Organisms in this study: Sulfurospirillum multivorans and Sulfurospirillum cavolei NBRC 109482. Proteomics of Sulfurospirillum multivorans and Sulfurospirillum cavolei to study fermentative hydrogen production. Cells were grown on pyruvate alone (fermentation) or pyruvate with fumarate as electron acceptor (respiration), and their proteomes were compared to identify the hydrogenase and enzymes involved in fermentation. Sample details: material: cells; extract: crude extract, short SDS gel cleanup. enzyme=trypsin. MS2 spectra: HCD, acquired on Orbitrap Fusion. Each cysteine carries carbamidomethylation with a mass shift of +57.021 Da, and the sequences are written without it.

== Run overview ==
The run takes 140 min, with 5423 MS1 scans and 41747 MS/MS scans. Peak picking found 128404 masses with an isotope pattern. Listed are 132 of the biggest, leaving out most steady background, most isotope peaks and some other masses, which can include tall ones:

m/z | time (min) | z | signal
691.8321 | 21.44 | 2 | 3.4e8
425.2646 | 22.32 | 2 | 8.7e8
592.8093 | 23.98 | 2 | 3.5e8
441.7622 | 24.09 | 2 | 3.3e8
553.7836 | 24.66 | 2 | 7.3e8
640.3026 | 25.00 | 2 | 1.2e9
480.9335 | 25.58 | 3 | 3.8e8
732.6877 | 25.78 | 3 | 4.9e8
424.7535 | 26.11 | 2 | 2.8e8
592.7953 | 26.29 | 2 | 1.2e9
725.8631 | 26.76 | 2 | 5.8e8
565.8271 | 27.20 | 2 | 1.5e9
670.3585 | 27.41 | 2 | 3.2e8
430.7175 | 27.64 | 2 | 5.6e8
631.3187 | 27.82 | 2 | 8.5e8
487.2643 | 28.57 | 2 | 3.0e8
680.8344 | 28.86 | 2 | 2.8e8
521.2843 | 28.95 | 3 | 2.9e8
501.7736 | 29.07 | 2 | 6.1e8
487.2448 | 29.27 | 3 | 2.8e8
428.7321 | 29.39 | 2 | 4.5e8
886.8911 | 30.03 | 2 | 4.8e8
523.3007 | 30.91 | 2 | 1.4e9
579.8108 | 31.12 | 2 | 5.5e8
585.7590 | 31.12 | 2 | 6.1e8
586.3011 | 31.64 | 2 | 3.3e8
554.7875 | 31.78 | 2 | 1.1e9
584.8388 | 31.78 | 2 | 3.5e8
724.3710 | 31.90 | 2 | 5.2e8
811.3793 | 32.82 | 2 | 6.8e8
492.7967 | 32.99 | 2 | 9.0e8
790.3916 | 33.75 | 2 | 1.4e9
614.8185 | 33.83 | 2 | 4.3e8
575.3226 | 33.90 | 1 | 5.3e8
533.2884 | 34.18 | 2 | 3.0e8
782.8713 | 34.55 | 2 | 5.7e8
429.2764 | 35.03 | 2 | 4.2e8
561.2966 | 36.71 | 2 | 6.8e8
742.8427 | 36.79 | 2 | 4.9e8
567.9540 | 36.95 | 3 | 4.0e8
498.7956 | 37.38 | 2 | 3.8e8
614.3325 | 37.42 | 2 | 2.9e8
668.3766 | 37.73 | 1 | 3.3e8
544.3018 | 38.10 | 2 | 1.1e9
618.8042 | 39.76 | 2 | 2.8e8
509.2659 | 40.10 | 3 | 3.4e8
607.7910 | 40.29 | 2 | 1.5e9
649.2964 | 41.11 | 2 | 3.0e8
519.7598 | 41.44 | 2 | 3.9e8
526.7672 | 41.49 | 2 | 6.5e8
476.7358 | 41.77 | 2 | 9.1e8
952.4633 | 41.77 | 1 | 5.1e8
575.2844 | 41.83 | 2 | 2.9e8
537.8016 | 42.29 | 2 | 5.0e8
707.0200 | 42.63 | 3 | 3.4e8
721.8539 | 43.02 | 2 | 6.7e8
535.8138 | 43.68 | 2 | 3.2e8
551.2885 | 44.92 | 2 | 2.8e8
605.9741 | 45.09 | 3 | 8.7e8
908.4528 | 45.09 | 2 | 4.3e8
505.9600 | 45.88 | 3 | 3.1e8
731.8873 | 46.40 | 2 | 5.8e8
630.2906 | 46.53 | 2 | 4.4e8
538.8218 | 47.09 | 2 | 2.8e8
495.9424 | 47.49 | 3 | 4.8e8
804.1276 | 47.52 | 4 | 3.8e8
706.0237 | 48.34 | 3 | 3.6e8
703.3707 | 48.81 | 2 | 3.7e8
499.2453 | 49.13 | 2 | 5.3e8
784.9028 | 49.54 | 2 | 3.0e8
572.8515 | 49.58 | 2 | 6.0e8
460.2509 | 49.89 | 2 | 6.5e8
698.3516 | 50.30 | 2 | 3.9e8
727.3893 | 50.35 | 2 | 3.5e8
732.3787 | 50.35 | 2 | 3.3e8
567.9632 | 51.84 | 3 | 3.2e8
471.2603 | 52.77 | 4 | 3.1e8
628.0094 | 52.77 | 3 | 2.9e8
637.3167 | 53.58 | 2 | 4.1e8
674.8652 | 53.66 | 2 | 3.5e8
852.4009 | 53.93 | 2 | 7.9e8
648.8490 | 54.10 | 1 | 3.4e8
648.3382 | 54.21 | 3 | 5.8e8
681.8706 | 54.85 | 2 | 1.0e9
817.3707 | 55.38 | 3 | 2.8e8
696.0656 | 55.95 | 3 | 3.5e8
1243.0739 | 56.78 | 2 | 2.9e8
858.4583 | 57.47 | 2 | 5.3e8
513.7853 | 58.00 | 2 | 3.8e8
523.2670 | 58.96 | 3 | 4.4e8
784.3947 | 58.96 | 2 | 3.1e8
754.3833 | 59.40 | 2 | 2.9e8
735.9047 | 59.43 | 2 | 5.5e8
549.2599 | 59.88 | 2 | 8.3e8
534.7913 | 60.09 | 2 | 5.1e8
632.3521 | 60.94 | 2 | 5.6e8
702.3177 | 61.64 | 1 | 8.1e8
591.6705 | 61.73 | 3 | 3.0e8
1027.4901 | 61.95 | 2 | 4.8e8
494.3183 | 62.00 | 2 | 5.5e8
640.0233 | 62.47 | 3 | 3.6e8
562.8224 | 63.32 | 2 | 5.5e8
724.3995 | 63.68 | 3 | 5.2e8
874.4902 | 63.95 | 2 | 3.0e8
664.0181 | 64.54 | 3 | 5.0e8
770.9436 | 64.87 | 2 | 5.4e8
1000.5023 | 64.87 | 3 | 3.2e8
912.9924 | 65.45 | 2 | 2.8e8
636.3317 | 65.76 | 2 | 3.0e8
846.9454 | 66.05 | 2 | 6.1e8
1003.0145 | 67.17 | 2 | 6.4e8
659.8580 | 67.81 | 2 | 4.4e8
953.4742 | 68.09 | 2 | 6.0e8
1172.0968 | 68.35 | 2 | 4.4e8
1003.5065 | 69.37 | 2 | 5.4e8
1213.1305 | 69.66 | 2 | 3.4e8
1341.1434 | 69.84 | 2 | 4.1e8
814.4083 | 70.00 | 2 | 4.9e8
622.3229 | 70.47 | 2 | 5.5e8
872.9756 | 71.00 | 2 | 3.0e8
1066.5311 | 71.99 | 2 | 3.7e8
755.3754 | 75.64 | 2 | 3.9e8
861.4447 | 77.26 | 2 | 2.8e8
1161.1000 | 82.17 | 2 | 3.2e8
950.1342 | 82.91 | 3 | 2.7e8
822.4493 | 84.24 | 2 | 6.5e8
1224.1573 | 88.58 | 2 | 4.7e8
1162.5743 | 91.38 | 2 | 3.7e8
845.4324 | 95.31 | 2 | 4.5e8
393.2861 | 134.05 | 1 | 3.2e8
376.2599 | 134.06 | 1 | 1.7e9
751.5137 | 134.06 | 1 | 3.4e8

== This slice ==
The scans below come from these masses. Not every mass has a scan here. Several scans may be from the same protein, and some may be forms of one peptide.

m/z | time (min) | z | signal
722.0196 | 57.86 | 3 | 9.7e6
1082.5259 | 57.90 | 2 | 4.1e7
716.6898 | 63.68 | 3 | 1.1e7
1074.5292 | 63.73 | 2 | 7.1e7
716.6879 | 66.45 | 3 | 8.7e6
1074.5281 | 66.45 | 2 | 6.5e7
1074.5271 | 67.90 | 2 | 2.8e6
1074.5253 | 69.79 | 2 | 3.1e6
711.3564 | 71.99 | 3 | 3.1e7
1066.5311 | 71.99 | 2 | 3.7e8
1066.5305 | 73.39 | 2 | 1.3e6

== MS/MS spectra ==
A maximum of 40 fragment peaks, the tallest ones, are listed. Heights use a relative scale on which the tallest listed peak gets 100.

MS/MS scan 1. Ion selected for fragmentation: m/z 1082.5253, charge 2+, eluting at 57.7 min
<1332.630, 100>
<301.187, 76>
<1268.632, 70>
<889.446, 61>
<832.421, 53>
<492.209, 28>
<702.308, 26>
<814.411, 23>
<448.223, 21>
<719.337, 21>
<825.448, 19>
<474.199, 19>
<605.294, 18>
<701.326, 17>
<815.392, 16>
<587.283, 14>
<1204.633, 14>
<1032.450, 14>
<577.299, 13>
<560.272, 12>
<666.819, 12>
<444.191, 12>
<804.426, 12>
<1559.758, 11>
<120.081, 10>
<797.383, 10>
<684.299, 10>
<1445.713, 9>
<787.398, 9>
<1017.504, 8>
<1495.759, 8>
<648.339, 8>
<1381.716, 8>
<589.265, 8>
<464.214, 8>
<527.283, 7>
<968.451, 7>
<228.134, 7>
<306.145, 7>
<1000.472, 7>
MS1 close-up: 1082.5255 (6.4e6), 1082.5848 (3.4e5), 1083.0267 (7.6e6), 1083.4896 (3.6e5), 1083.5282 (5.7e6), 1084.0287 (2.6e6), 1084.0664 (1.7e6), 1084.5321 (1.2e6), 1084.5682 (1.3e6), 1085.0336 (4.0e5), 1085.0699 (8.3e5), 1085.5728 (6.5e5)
Marked peaks:
- y3+, 301.187
- y4+, 448.223
- y6+, 648.339
- y9+, 889.446
- y10+, 1017.504
- y13+, 1332.630
- y13++, 666.819
- y14+, 1445.713
- y15+, 1559.758
- b3+, 306.145
- b5+, 492.209
- b6+, 605.294
- b7+, 719.337
- b8+, 832.421
- y9-CH4SO+, 825.448
- y10-NH3+, 1000.472
- y13-CH4SO+, 1268.632
- y14-CH4SO+, 1381.716
- y15-CH4SO+, 1495.759
- b5-H2O+, 474.199
- b6-H2O+, 587.283
- b7-H2O+, 701.326
- b7-NH3+, 702.308
- b8-H2O+, 814.411
- b8-NH3+, 815.392
- a5+, 464.214
- a6+, 577.299
- a8+, 804.426
- int(IN), 228.134
- int(PAM(+15.99)Q), 444.191
- int(PGSSIM(+15.99)), 589.265
- immonium F, 120.081
First choice: TGFGEINLPAM(+15.99)QPGSSIM(+15.99)PGK
How sure: 99%
Protein: Aspartate ammonia-lyase (aspA2, A0AA86E0R0)

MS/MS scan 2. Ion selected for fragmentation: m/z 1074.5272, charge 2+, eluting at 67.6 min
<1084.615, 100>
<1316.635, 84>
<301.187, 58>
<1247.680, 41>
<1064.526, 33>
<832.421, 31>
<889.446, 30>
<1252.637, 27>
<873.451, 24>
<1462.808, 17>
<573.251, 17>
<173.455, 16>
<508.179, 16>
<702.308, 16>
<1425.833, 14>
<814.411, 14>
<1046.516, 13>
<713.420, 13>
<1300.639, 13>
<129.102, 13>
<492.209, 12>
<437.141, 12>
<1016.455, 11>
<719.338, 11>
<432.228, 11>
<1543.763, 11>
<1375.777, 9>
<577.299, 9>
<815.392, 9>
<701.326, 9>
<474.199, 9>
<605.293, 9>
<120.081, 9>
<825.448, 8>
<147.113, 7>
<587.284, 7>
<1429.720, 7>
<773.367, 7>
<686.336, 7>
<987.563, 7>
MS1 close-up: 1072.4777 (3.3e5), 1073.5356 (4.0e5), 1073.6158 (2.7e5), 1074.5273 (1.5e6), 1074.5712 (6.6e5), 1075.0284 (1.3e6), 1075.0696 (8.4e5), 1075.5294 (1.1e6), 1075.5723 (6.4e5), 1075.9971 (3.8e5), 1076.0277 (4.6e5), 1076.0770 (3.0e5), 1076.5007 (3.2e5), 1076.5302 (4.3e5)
Against scan 1, the neutral mass is about 16.00 Da lighter. Shared peaks include scan 1's b5+, b6+, b7+, b8+ and y3+. Moved by the same mass: that scan's y4+ to 432.228, y9+ to 873.451, y13+ to 1316.635, y14+ to 1429.720, y15+ to 1543.763.
Marked peaks:
- y1+, 147.113
- y3+, 301.187
- y4+, 432.228
- y9+, 873.451
- y13+, 1316.635
- y14+, 1429.720
- y15+, 1543.763
- b5+, 492.209
- b6+, 605.293
- b7+, 719.338
- b8+, 832.421
- y1-H2O+, 129.102
- y13-CH4SO+, 1252.637
- b5-H2O+, 474.199
- b6-H2O+, 587.284
- b7-H2O+, 701.326
- b7-NH3+, 702.308
- b8-H2O+, 814.411
- b8-NH3+, 815.392
- a6+, 577.299
- immonium F, 120.081
First choice: TGFGEINLPAM(+15.99)QPGSSIMPGK
How sure: 90%
Protein: Aspartate ammonia-lyase (aspA2, A0AA86E0R0)
Probable co-eluting peptide: SVEQELSKYPPLVFAGEVR (2+, m/z 1074.57): b5+ 573.251, b6+ 686.336, b7+ 773.367, y9+ 987.563, b9+ 1064.526, y10+ 1084.615, y11+ 1247.680, y12+ 1375.777, y13+ 1462.808

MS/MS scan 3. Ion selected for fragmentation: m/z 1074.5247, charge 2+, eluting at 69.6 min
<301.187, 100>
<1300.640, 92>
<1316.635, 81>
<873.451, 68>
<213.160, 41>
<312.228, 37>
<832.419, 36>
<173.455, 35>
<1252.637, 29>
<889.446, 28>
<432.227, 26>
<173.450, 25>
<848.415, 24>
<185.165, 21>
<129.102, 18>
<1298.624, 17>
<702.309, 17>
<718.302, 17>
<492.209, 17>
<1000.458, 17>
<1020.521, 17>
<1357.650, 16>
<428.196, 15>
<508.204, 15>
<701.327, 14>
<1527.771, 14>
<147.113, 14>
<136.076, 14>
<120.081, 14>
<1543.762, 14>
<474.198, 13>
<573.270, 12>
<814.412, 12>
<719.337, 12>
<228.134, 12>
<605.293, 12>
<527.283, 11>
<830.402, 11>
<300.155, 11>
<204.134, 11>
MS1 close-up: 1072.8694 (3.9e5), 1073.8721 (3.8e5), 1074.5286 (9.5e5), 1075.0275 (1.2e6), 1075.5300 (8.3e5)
The same precursor as scan 2, but 2 min later. Shared peaks include scan 2's b7+, b8+, y1+, y3+, y4+, y9+, y13+ and y15+.
Marked peaks:
- y1+, 147.113
- y2+, 204.134
- y3+, 301.187
- y4+, 432.227
- y9+, 873.451
- y13+, 1316.635
- y15+, 1543.762
- b5+, 492.209
- b6+, 605.293
- b7+, 719.337
- b8+, 832.419
- y1-H2O+, 129.102
- y13-CH4SO+, 1252.637
- y13-H2O+, 1298.624
- b5-H2O+, 474.198
- b7-H2O+, 701.327
- b7-NH3+, 702.309
- b8-H2O+, 814.412
- int(IN), 228.134
- int(GEI), 300.155
- int(PGSSIM), 573.270
- immonium F, 120.081
First choice: TGFGEINLPAM(+15.99)QPGSSIMPGK
How sure: 90%
Protein: Aspartate ammonia-lyase (aspA2, A0AA86E0R0)

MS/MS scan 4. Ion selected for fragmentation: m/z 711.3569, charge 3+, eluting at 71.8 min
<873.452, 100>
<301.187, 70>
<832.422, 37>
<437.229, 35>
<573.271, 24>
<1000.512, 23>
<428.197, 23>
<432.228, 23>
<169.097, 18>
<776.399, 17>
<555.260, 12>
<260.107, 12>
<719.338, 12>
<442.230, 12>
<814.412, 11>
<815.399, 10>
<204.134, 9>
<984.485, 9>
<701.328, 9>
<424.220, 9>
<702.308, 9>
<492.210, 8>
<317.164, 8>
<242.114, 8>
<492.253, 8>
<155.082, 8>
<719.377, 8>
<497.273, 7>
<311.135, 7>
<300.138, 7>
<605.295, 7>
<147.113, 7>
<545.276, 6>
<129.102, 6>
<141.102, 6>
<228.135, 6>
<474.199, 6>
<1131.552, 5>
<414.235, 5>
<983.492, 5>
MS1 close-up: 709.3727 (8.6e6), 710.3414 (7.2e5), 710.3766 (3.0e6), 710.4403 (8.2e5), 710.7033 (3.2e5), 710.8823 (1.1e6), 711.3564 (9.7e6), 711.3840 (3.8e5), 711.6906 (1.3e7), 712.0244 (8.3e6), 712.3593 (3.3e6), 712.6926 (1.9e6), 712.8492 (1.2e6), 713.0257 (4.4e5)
Relative to scan 3, this peptide measures about 15.99 Da lighter. The peaks in common include scan 3's b6+, b7+, b8+, y1+, y2+, y3+, y4+ and y9+.
Marked peaks:
- y1+, 147.113
- y2+, 204.134
- y3+, 301.187
- y4+, 432.228
- y7+, 719.377
- y8+, 776.399
- y9+, 873.452
- y9++, 437.229
- b5+, 492.210
- b6+, 605.295
- b7+, 719.338
- b8+, 832.422
- b10+, 1000.512
- b11+, 1131.552
- y1-H2O+, 129.102
- y10-NH3+, 984.485
- y10-H2O++, 492.253
- b5-H2O+, 474.199
- b7-H2O+, 701.328
- b7-NH3+, 702.308
- b8-H2O+, 814.412
- b8-NH3+, 815.399
- b10-NH3+, 983.492
- int(PA-CO), 141.102
- int(PG), 155.082
- int(PA), 169.097
- int(IN), 228.135
- int(PGS), 242.114
- int(MQ), 260.107
- int(PAM), 300.138
- int(PAMQ), 428.197
- int(PGSSI), 442.230
- int(PGSSIM), 573.271
First choice: TGFGEINLPAMQPGSSIMPGK
How sure: 99%
Protein: Aspartate ammonia-lyase (aspA2, A0AA86E0R0)

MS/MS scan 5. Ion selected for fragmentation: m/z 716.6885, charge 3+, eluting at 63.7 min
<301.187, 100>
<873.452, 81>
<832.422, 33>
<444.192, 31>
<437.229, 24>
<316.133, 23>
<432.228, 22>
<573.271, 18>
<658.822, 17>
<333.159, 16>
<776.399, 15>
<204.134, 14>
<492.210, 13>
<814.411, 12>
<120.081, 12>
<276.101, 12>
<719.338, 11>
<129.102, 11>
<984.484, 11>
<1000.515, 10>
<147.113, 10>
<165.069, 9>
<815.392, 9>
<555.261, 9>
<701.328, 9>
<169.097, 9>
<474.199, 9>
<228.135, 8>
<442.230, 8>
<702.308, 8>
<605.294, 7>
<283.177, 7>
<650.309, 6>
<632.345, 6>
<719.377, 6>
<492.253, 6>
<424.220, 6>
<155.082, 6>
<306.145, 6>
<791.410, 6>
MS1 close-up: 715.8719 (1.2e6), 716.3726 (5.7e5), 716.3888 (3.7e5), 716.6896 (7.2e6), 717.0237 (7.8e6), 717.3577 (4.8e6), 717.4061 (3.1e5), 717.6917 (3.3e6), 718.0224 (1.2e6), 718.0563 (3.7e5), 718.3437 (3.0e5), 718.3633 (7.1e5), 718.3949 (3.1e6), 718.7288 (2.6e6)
The same neutral mass as scan 2, in a different charge state, but 4 min earlier. Recurring here: scan 2's b5+, b6+, b7+, b8+, y1+, y3+, y4+ and y9+.
Marked peaks:
- y1+, 147.113
- y2+, 204.134
- y3+, 301.187
- y4+, 432.228
- y6+, 632.345
- y7+, 719.377
- y8+, 776.399
- y9+, 873.452
- y9++, 437.229
- y13++, 658.822
- b3+, 306.145
- b5+, 492.210
- b6+, 605.294
- b7+, 719.338
- b8+, 832.422
- b10+, 1000.515
- y1-H2O+, 129.102
- y3-H2O+, 283.177
- y10-NH3+, 984.484
- y10-H2O++, 492.253
- y13-NH3++, 650.309
- b5-H2O+, 474.199
- b7-H2O+, 701.328
- b7-NH3+, 702.308
- b8-H2O+, 814.411
- b8-NH3+, 815.392
- int(PG), 155.082
- int(PA), 169.097
- int(IN), 228.135
- int(M(+15.99)Q), 276.101
- int(PAM(+15.99)), 316.133
- int(PGSSI), 442.230
- int(PAM(+15.99)Q), 444.192
- int(PGSSIM), 573.271
- immonium F, 120.081
First choice: TGFGEINLPAM(+15.99)QPGSSIMPGK
How sure: 99%
Protein: Aspartate ammonia-lyase (aspA2, A0AA86E0R0)

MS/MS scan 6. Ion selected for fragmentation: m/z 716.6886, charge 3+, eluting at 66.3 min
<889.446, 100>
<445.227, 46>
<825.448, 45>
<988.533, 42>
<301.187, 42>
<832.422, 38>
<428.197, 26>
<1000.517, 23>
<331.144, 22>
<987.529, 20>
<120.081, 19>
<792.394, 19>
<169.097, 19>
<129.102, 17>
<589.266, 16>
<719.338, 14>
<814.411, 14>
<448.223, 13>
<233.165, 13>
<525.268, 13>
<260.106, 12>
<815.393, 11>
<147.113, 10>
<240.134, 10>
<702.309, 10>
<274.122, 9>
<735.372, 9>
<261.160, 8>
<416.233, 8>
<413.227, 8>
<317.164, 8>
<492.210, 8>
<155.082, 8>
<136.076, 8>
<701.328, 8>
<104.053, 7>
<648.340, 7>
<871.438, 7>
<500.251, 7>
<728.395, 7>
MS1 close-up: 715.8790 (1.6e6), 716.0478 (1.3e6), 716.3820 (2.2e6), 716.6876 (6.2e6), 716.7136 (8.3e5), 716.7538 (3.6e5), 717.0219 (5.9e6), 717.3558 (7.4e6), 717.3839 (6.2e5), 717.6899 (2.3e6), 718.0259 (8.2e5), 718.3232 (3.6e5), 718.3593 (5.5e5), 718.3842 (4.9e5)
Same precursor as scan 5, but 3 min later. A modification may sit on another residue here, which would move the fragments between the two sites. Shared peaks include that scan's b5+, b7+, b8+, b10+, y1+ and y3+.
Marked peaks:
- y1+, 147.113
- y3+, 301.187
- y4+, 448.223
- y6+, 648.340
- y7+, 735.372
- y8+, 792.394
- y9+, 889.446
- y9++, 445.227
- b5+, 492.210
- b7+, 719.338
- b8+, 832.422
- b10+, 1000.517
- y1-H2O+, 129.102
- y8-CH4SO+, 728.395
- y9-CH4SO+, 825.448
- y9-H2O+, 871.438
- y9-CH4SO++, 413.227
- y10-H2O++, 500.251
- b7-H2O+, 701.328
- b7-NH3+, 702.309
- b8-H2O+, 814.411
- b8-NH3+, 815.393
- int(PG), 155.082
- int(PA), 169.097
- int(MQ), 260.106
- int(AMQ), 331.144
- int(PAMQ), 428.197
- int(PGSSIM(+15.99)), 589.266
- immonium M, 104.053
- immonium F, 120.081
First choice: TGFGEINLPAMQPGSSIM(+15.99)PGK
How sure: 99%
Protein: Aspartate ammonia-lyase (aspA2, A0AA86E0R0)

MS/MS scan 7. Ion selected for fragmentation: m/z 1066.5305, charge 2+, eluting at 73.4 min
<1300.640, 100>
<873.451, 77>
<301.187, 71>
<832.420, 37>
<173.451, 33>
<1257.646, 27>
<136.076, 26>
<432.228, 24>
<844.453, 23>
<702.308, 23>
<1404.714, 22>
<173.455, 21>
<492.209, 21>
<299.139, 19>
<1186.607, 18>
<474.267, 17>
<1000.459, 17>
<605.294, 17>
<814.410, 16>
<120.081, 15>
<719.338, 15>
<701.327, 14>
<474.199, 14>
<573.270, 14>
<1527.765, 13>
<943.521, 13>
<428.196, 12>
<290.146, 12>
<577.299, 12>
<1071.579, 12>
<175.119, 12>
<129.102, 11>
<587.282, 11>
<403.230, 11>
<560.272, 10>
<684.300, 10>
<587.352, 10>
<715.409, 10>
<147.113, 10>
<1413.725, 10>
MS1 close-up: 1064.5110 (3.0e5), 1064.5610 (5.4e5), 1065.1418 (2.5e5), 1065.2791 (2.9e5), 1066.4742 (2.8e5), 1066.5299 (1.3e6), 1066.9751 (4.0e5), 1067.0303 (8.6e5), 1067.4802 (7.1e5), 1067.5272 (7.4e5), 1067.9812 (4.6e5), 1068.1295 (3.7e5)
Same neutral mass as scan 4, at another charge, but 2 min later. Recurring here: that scan's b5+, b6+, b7+, b8+, y1+, y3+, y4+ and y9+.
Marked peaks:
- y1+, 147.113
- y3+, 301.187
- y4+, 432.228
- y9+, 873.451
- y13+, 1300.640
- y14+, 1413.725
- y15+, 1527.765
- b5+, 492.209
- b6+, 605.294
- b7+, 719.338
- b8+, 832.420
- y1-H2O+, 129.102
- b5-H2O+, 474.199
- b6-H2O+, 587.282
- b7-H2O+, 701.327
- b7-NH3+, 702.308
- b8-H2O+, 814.410
- a6+, 577.299
- int(PAMQ), 428.196
- int(PGSSIM), 573.270
- immonium F, 120.081
First choice: TGFGEINLPAMQPGSSIMPGK
How sure: 90%
Protein: Aspartate ammonia-lyase (aspA2, A0AA86E0R0)
Probable co-eluting peptide: YYGGCEFADQVEQLAIDR (2+, m/z 1067.48): y1+ 175.119, y2+ 290.146, y3+ 403.230, y4+ 474.267, y5+ 587.352, y6+ 715.409, y7+ 844.453, y8+ 943.521, y9+ 1071.579, y10+ 1186.607, y11+ 1257.646, y12+ 1404.714

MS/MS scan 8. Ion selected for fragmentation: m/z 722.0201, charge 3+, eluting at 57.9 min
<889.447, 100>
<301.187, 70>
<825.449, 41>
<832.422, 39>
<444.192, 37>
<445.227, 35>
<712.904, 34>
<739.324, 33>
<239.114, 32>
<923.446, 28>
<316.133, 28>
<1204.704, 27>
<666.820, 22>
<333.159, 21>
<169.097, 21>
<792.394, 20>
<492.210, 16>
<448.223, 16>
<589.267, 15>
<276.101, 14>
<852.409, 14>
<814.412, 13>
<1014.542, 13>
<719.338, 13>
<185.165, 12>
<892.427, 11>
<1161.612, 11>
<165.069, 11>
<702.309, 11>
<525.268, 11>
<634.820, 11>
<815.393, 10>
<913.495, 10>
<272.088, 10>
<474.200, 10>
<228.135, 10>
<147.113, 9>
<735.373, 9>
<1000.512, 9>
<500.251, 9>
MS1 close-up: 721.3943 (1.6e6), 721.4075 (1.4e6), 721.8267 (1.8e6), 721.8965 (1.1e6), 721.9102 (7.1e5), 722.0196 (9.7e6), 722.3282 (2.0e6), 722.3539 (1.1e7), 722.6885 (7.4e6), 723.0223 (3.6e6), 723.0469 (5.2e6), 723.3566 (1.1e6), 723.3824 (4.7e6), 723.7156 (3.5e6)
The same neutral mass as scan 1, in a different charge state and at about the same time. The peaks in common include scan 1's b5+, b7+, b8+, y3+, y4+, y9+ and y13++.
Marked peaks:
- y1+, 147.113
- y3+, 301.187
- y4+, 448.223
- y7+, 735.373
- y8+, 792.394
- y9+, 889.447
- y9++, 445.227
- y13++, 666.820
- b5+, 492.210
- b7+, 719.338
- b8+, 832.422
- b10+, 1000.512
- y9-CH4SO+, 825.449
- y10-H2O++, 500.251
- y13-CH4SO++, 634.820
- b5-H2O+, 474.200
- b7-NH3+, 702.309
- b8-H2O+, 814.412
- b8-NH3+, 815.393
- int(PA), 169.097
- int(IN), 228.135
- int(M(+15.99)Q), 276.101
- int(PAM(+15.99)), 316.133
- int(PAM(+15.99)Q), 444.192
- int(PGSSIM(+15.99)), 589.267
First choice: TGFGEINLPAM(+15.99)QPGSSIM(+15.99)PGK
How sure: 99%
Protein: Aspartate ammonia-lyase (aspA2, A0AA86E0R0)

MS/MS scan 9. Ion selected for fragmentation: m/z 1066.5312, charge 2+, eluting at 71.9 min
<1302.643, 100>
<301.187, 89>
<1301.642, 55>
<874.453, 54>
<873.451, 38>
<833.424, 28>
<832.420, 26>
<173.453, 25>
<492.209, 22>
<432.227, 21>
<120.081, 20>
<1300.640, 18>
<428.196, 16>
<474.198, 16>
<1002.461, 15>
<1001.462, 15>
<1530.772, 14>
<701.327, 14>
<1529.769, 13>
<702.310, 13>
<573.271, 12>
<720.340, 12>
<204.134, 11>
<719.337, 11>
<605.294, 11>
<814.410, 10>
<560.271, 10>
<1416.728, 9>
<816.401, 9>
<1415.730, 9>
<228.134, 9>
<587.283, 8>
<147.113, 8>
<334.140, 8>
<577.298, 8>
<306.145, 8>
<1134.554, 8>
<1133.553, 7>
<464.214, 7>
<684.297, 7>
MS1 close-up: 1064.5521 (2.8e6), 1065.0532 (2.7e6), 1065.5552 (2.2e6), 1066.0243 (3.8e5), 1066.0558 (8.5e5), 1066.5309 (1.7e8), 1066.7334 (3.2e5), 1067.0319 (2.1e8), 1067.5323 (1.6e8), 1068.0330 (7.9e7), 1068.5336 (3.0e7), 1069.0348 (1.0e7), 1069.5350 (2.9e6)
Same neutral mass as scan 4, at another charge and at about the same time. The peaks in common include scan 4's b6+, b7+, b8+, y1+, y2+, y3+, y4+ and y9+.
Marked peaks:
- y1+, 147.113
- y2+, 204.134
- y3+, 301.187
- y4+, 432.227
- y9+, 873.451
- y13+, 1300.640
- b3+, 306.145
- b5+, 492.209
- b6+, 605.294
- b7+, 719.337
- b8+, 832.420
- b5-H2O+, 474.198
- b6-H2O+, 587.283
- b7-H2O+, 701.327
- b7-NH3+, 702.310
- b8-H2O+, 814.410
- a5+, 464.214
- a6+, 577.298
- int(IN), 228.134
- int(FGE), 334.140
- int(PAMQ), 428.196
- int(PGSSIM), 573.271
- immonium F, 120.081
First choice: TGFGEINLPAMQPGSSIMPGK
How sure: 99%
Protein: Aspartate ammonia-lyase (aspA2, A0AA86E0R0)

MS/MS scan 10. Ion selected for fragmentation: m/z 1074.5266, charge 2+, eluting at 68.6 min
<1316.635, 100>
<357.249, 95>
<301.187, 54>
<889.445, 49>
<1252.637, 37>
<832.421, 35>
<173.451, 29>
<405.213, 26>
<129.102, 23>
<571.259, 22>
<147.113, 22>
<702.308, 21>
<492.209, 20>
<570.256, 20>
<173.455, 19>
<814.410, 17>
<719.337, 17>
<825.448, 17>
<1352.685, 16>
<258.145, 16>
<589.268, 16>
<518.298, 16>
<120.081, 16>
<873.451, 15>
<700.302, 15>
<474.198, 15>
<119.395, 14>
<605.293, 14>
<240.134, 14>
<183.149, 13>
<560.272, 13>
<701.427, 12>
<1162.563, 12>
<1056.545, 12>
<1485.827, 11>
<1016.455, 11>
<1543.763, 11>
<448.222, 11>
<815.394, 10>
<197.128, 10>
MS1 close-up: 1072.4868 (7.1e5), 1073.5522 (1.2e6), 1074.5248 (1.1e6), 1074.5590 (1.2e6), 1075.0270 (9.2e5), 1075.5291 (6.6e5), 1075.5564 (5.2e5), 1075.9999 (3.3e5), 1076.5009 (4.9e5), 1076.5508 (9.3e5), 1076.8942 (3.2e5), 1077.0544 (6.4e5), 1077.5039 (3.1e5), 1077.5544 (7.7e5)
Same precursor as scan 2. A modification may sit on another residue here, which would move the fragments between the two sites. The peaks in common include scan 2's b5+, b6+, b7+, b8+, y1+, y3+, y13+ and y15+.
Marked peaks:
- y1+, 147.113
- y3+, 301.187
- y4+, 448.222
- y9+, 889.445
- y13+, 1316.635
- y15+, 1543.763
- b5+, 492.209
- b6+, 605.293
- b7+, 719.337
- b8+, 832.421
- y1-H2O+, 129.102
- y9-CH4SO+, 825.448
- y13-CH4SO+, 1252.637
- b5-H2O+, 474.198
- b7-NH3+, 702.308
- b8-H2O+, 814.410
- b8-NH3+, 815.394
- int(PGSSIM(+15.99)), 589.268
- immonium F, 120.081
First choice: TGFGEINLPAMQPGSSIM(+15.99)PGK
How sure: 90%
Protein: Aspartate ammonia-lyase (aspA2, A0AA86E0R0)

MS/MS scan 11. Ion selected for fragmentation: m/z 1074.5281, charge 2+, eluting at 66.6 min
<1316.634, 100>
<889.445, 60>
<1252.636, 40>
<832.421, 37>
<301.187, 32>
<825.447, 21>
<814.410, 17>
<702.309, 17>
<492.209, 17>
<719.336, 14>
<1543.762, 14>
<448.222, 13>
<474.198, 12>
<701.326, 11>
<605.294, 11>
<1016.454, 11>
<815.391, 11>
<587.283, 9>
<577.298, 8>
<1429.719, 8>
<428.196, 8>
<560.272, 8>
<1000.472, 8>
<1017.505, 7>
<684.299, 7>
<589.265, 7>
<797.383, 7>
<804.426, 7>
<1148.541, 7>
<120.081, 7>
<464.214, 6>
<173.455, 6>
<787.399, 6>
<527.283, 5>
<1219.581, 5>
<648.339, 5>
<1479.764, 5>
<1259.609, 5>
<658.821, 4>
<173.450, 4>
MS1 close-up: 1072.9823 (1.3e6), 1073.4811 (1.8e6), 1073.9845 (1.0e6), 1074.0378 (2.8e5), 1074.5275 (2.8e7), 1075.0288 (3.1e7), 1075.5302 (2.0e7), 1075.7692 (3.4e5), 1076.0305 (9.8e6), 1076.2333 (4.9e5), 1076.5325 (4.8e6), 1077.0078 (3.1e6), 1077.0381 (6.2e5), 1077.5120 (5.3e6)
Same precursor as scan 2. A modification may sit on another residue here, which would move the fragments between the two sites. Shared peaks include scan 2's b5+, b6+, b7+, b8+, y3+, y13+, y14+ and y15+.
Marked peaks:
- y3+, 301.187
- y4+, 448.222
- y6+, 648.339
- y9+, 889.445
- y10+, 1017.505
- y11+, 1148.541
- y12+, 1219.581
- y13+, 1316.634
- y13++, 658.821
- y14+, 1429.719
- y15+, 1543.762
- b5+, 492.209
- b6+, 605.294
- b7+, 719.336
- b8+, 832.421
- b12+, 1259.609
- y9-CH4SO+, 825.447
- y10-NH3+, 1000.472
- y13-CH4SO+, 1252.636
- y15-CH4SO+, 1479.764
- b5-H2O+, 474.198
- b6-H2O+, 587.283
- b7-H2O+, 701.326
- b7-NH3+, 702.309
- b8-H2O+, 814.410
- b8-NH3+, 815.391
- a5+, 464.214
- a6+, 577.298
- a8+, 804.426
- int(PAMQ), 428.196
- int(PGSSIM(+15.99)), 589.265
- immonium F, 120.081
First choice: TGFGEINLPAMQPGSSIM(+15.99)PGK
How sure: 99%
Protein: Aspartate ammonia-lyase (aspA2, A0AA86E0R0)

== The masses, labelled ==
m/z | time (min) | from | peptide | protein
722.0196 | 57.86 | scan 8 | TGFGEINLPAM(+15.99)QPGSSIM(+15.99)PGK | aspA2
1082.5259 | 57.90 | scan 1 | TGFGEINLPAM(+15.99)QPGSSIM(+15.99)PGK | aspA2
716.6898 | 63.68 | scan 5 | TGFGEINLPAM(+15.99)QPGSSIMPGK | aspA2
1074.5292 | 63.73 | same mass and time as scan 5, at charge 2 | TGFGEINLPAM(+15.99)QPGSSIMPGK | aspA2
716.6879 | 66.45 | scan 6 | TGFGEINLPAMQPGSSIM(+15.99)PGK | aspA2
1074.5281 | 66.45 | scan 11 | TGFGEINLPAMQPGSSIM(+15.99)PGK | aspA2
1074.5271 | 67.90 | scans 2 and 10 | TGFGEINLPAMQPGSSIM(+15.99)PGK | aspA2
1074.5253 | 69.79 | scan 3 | TGFGEINLPAM(+15.99)QPGSSIMPGK | aspA2
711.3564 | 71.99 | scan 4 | TGFGEINLPAMQPGSSIMPGK | aspA2
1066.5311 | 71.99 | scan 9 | TGFGEINLPAMQPGSSIMPGK | aspA2
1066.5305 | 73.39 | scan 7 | TGFGEINLPAMQPGSSIMPGK | aspA2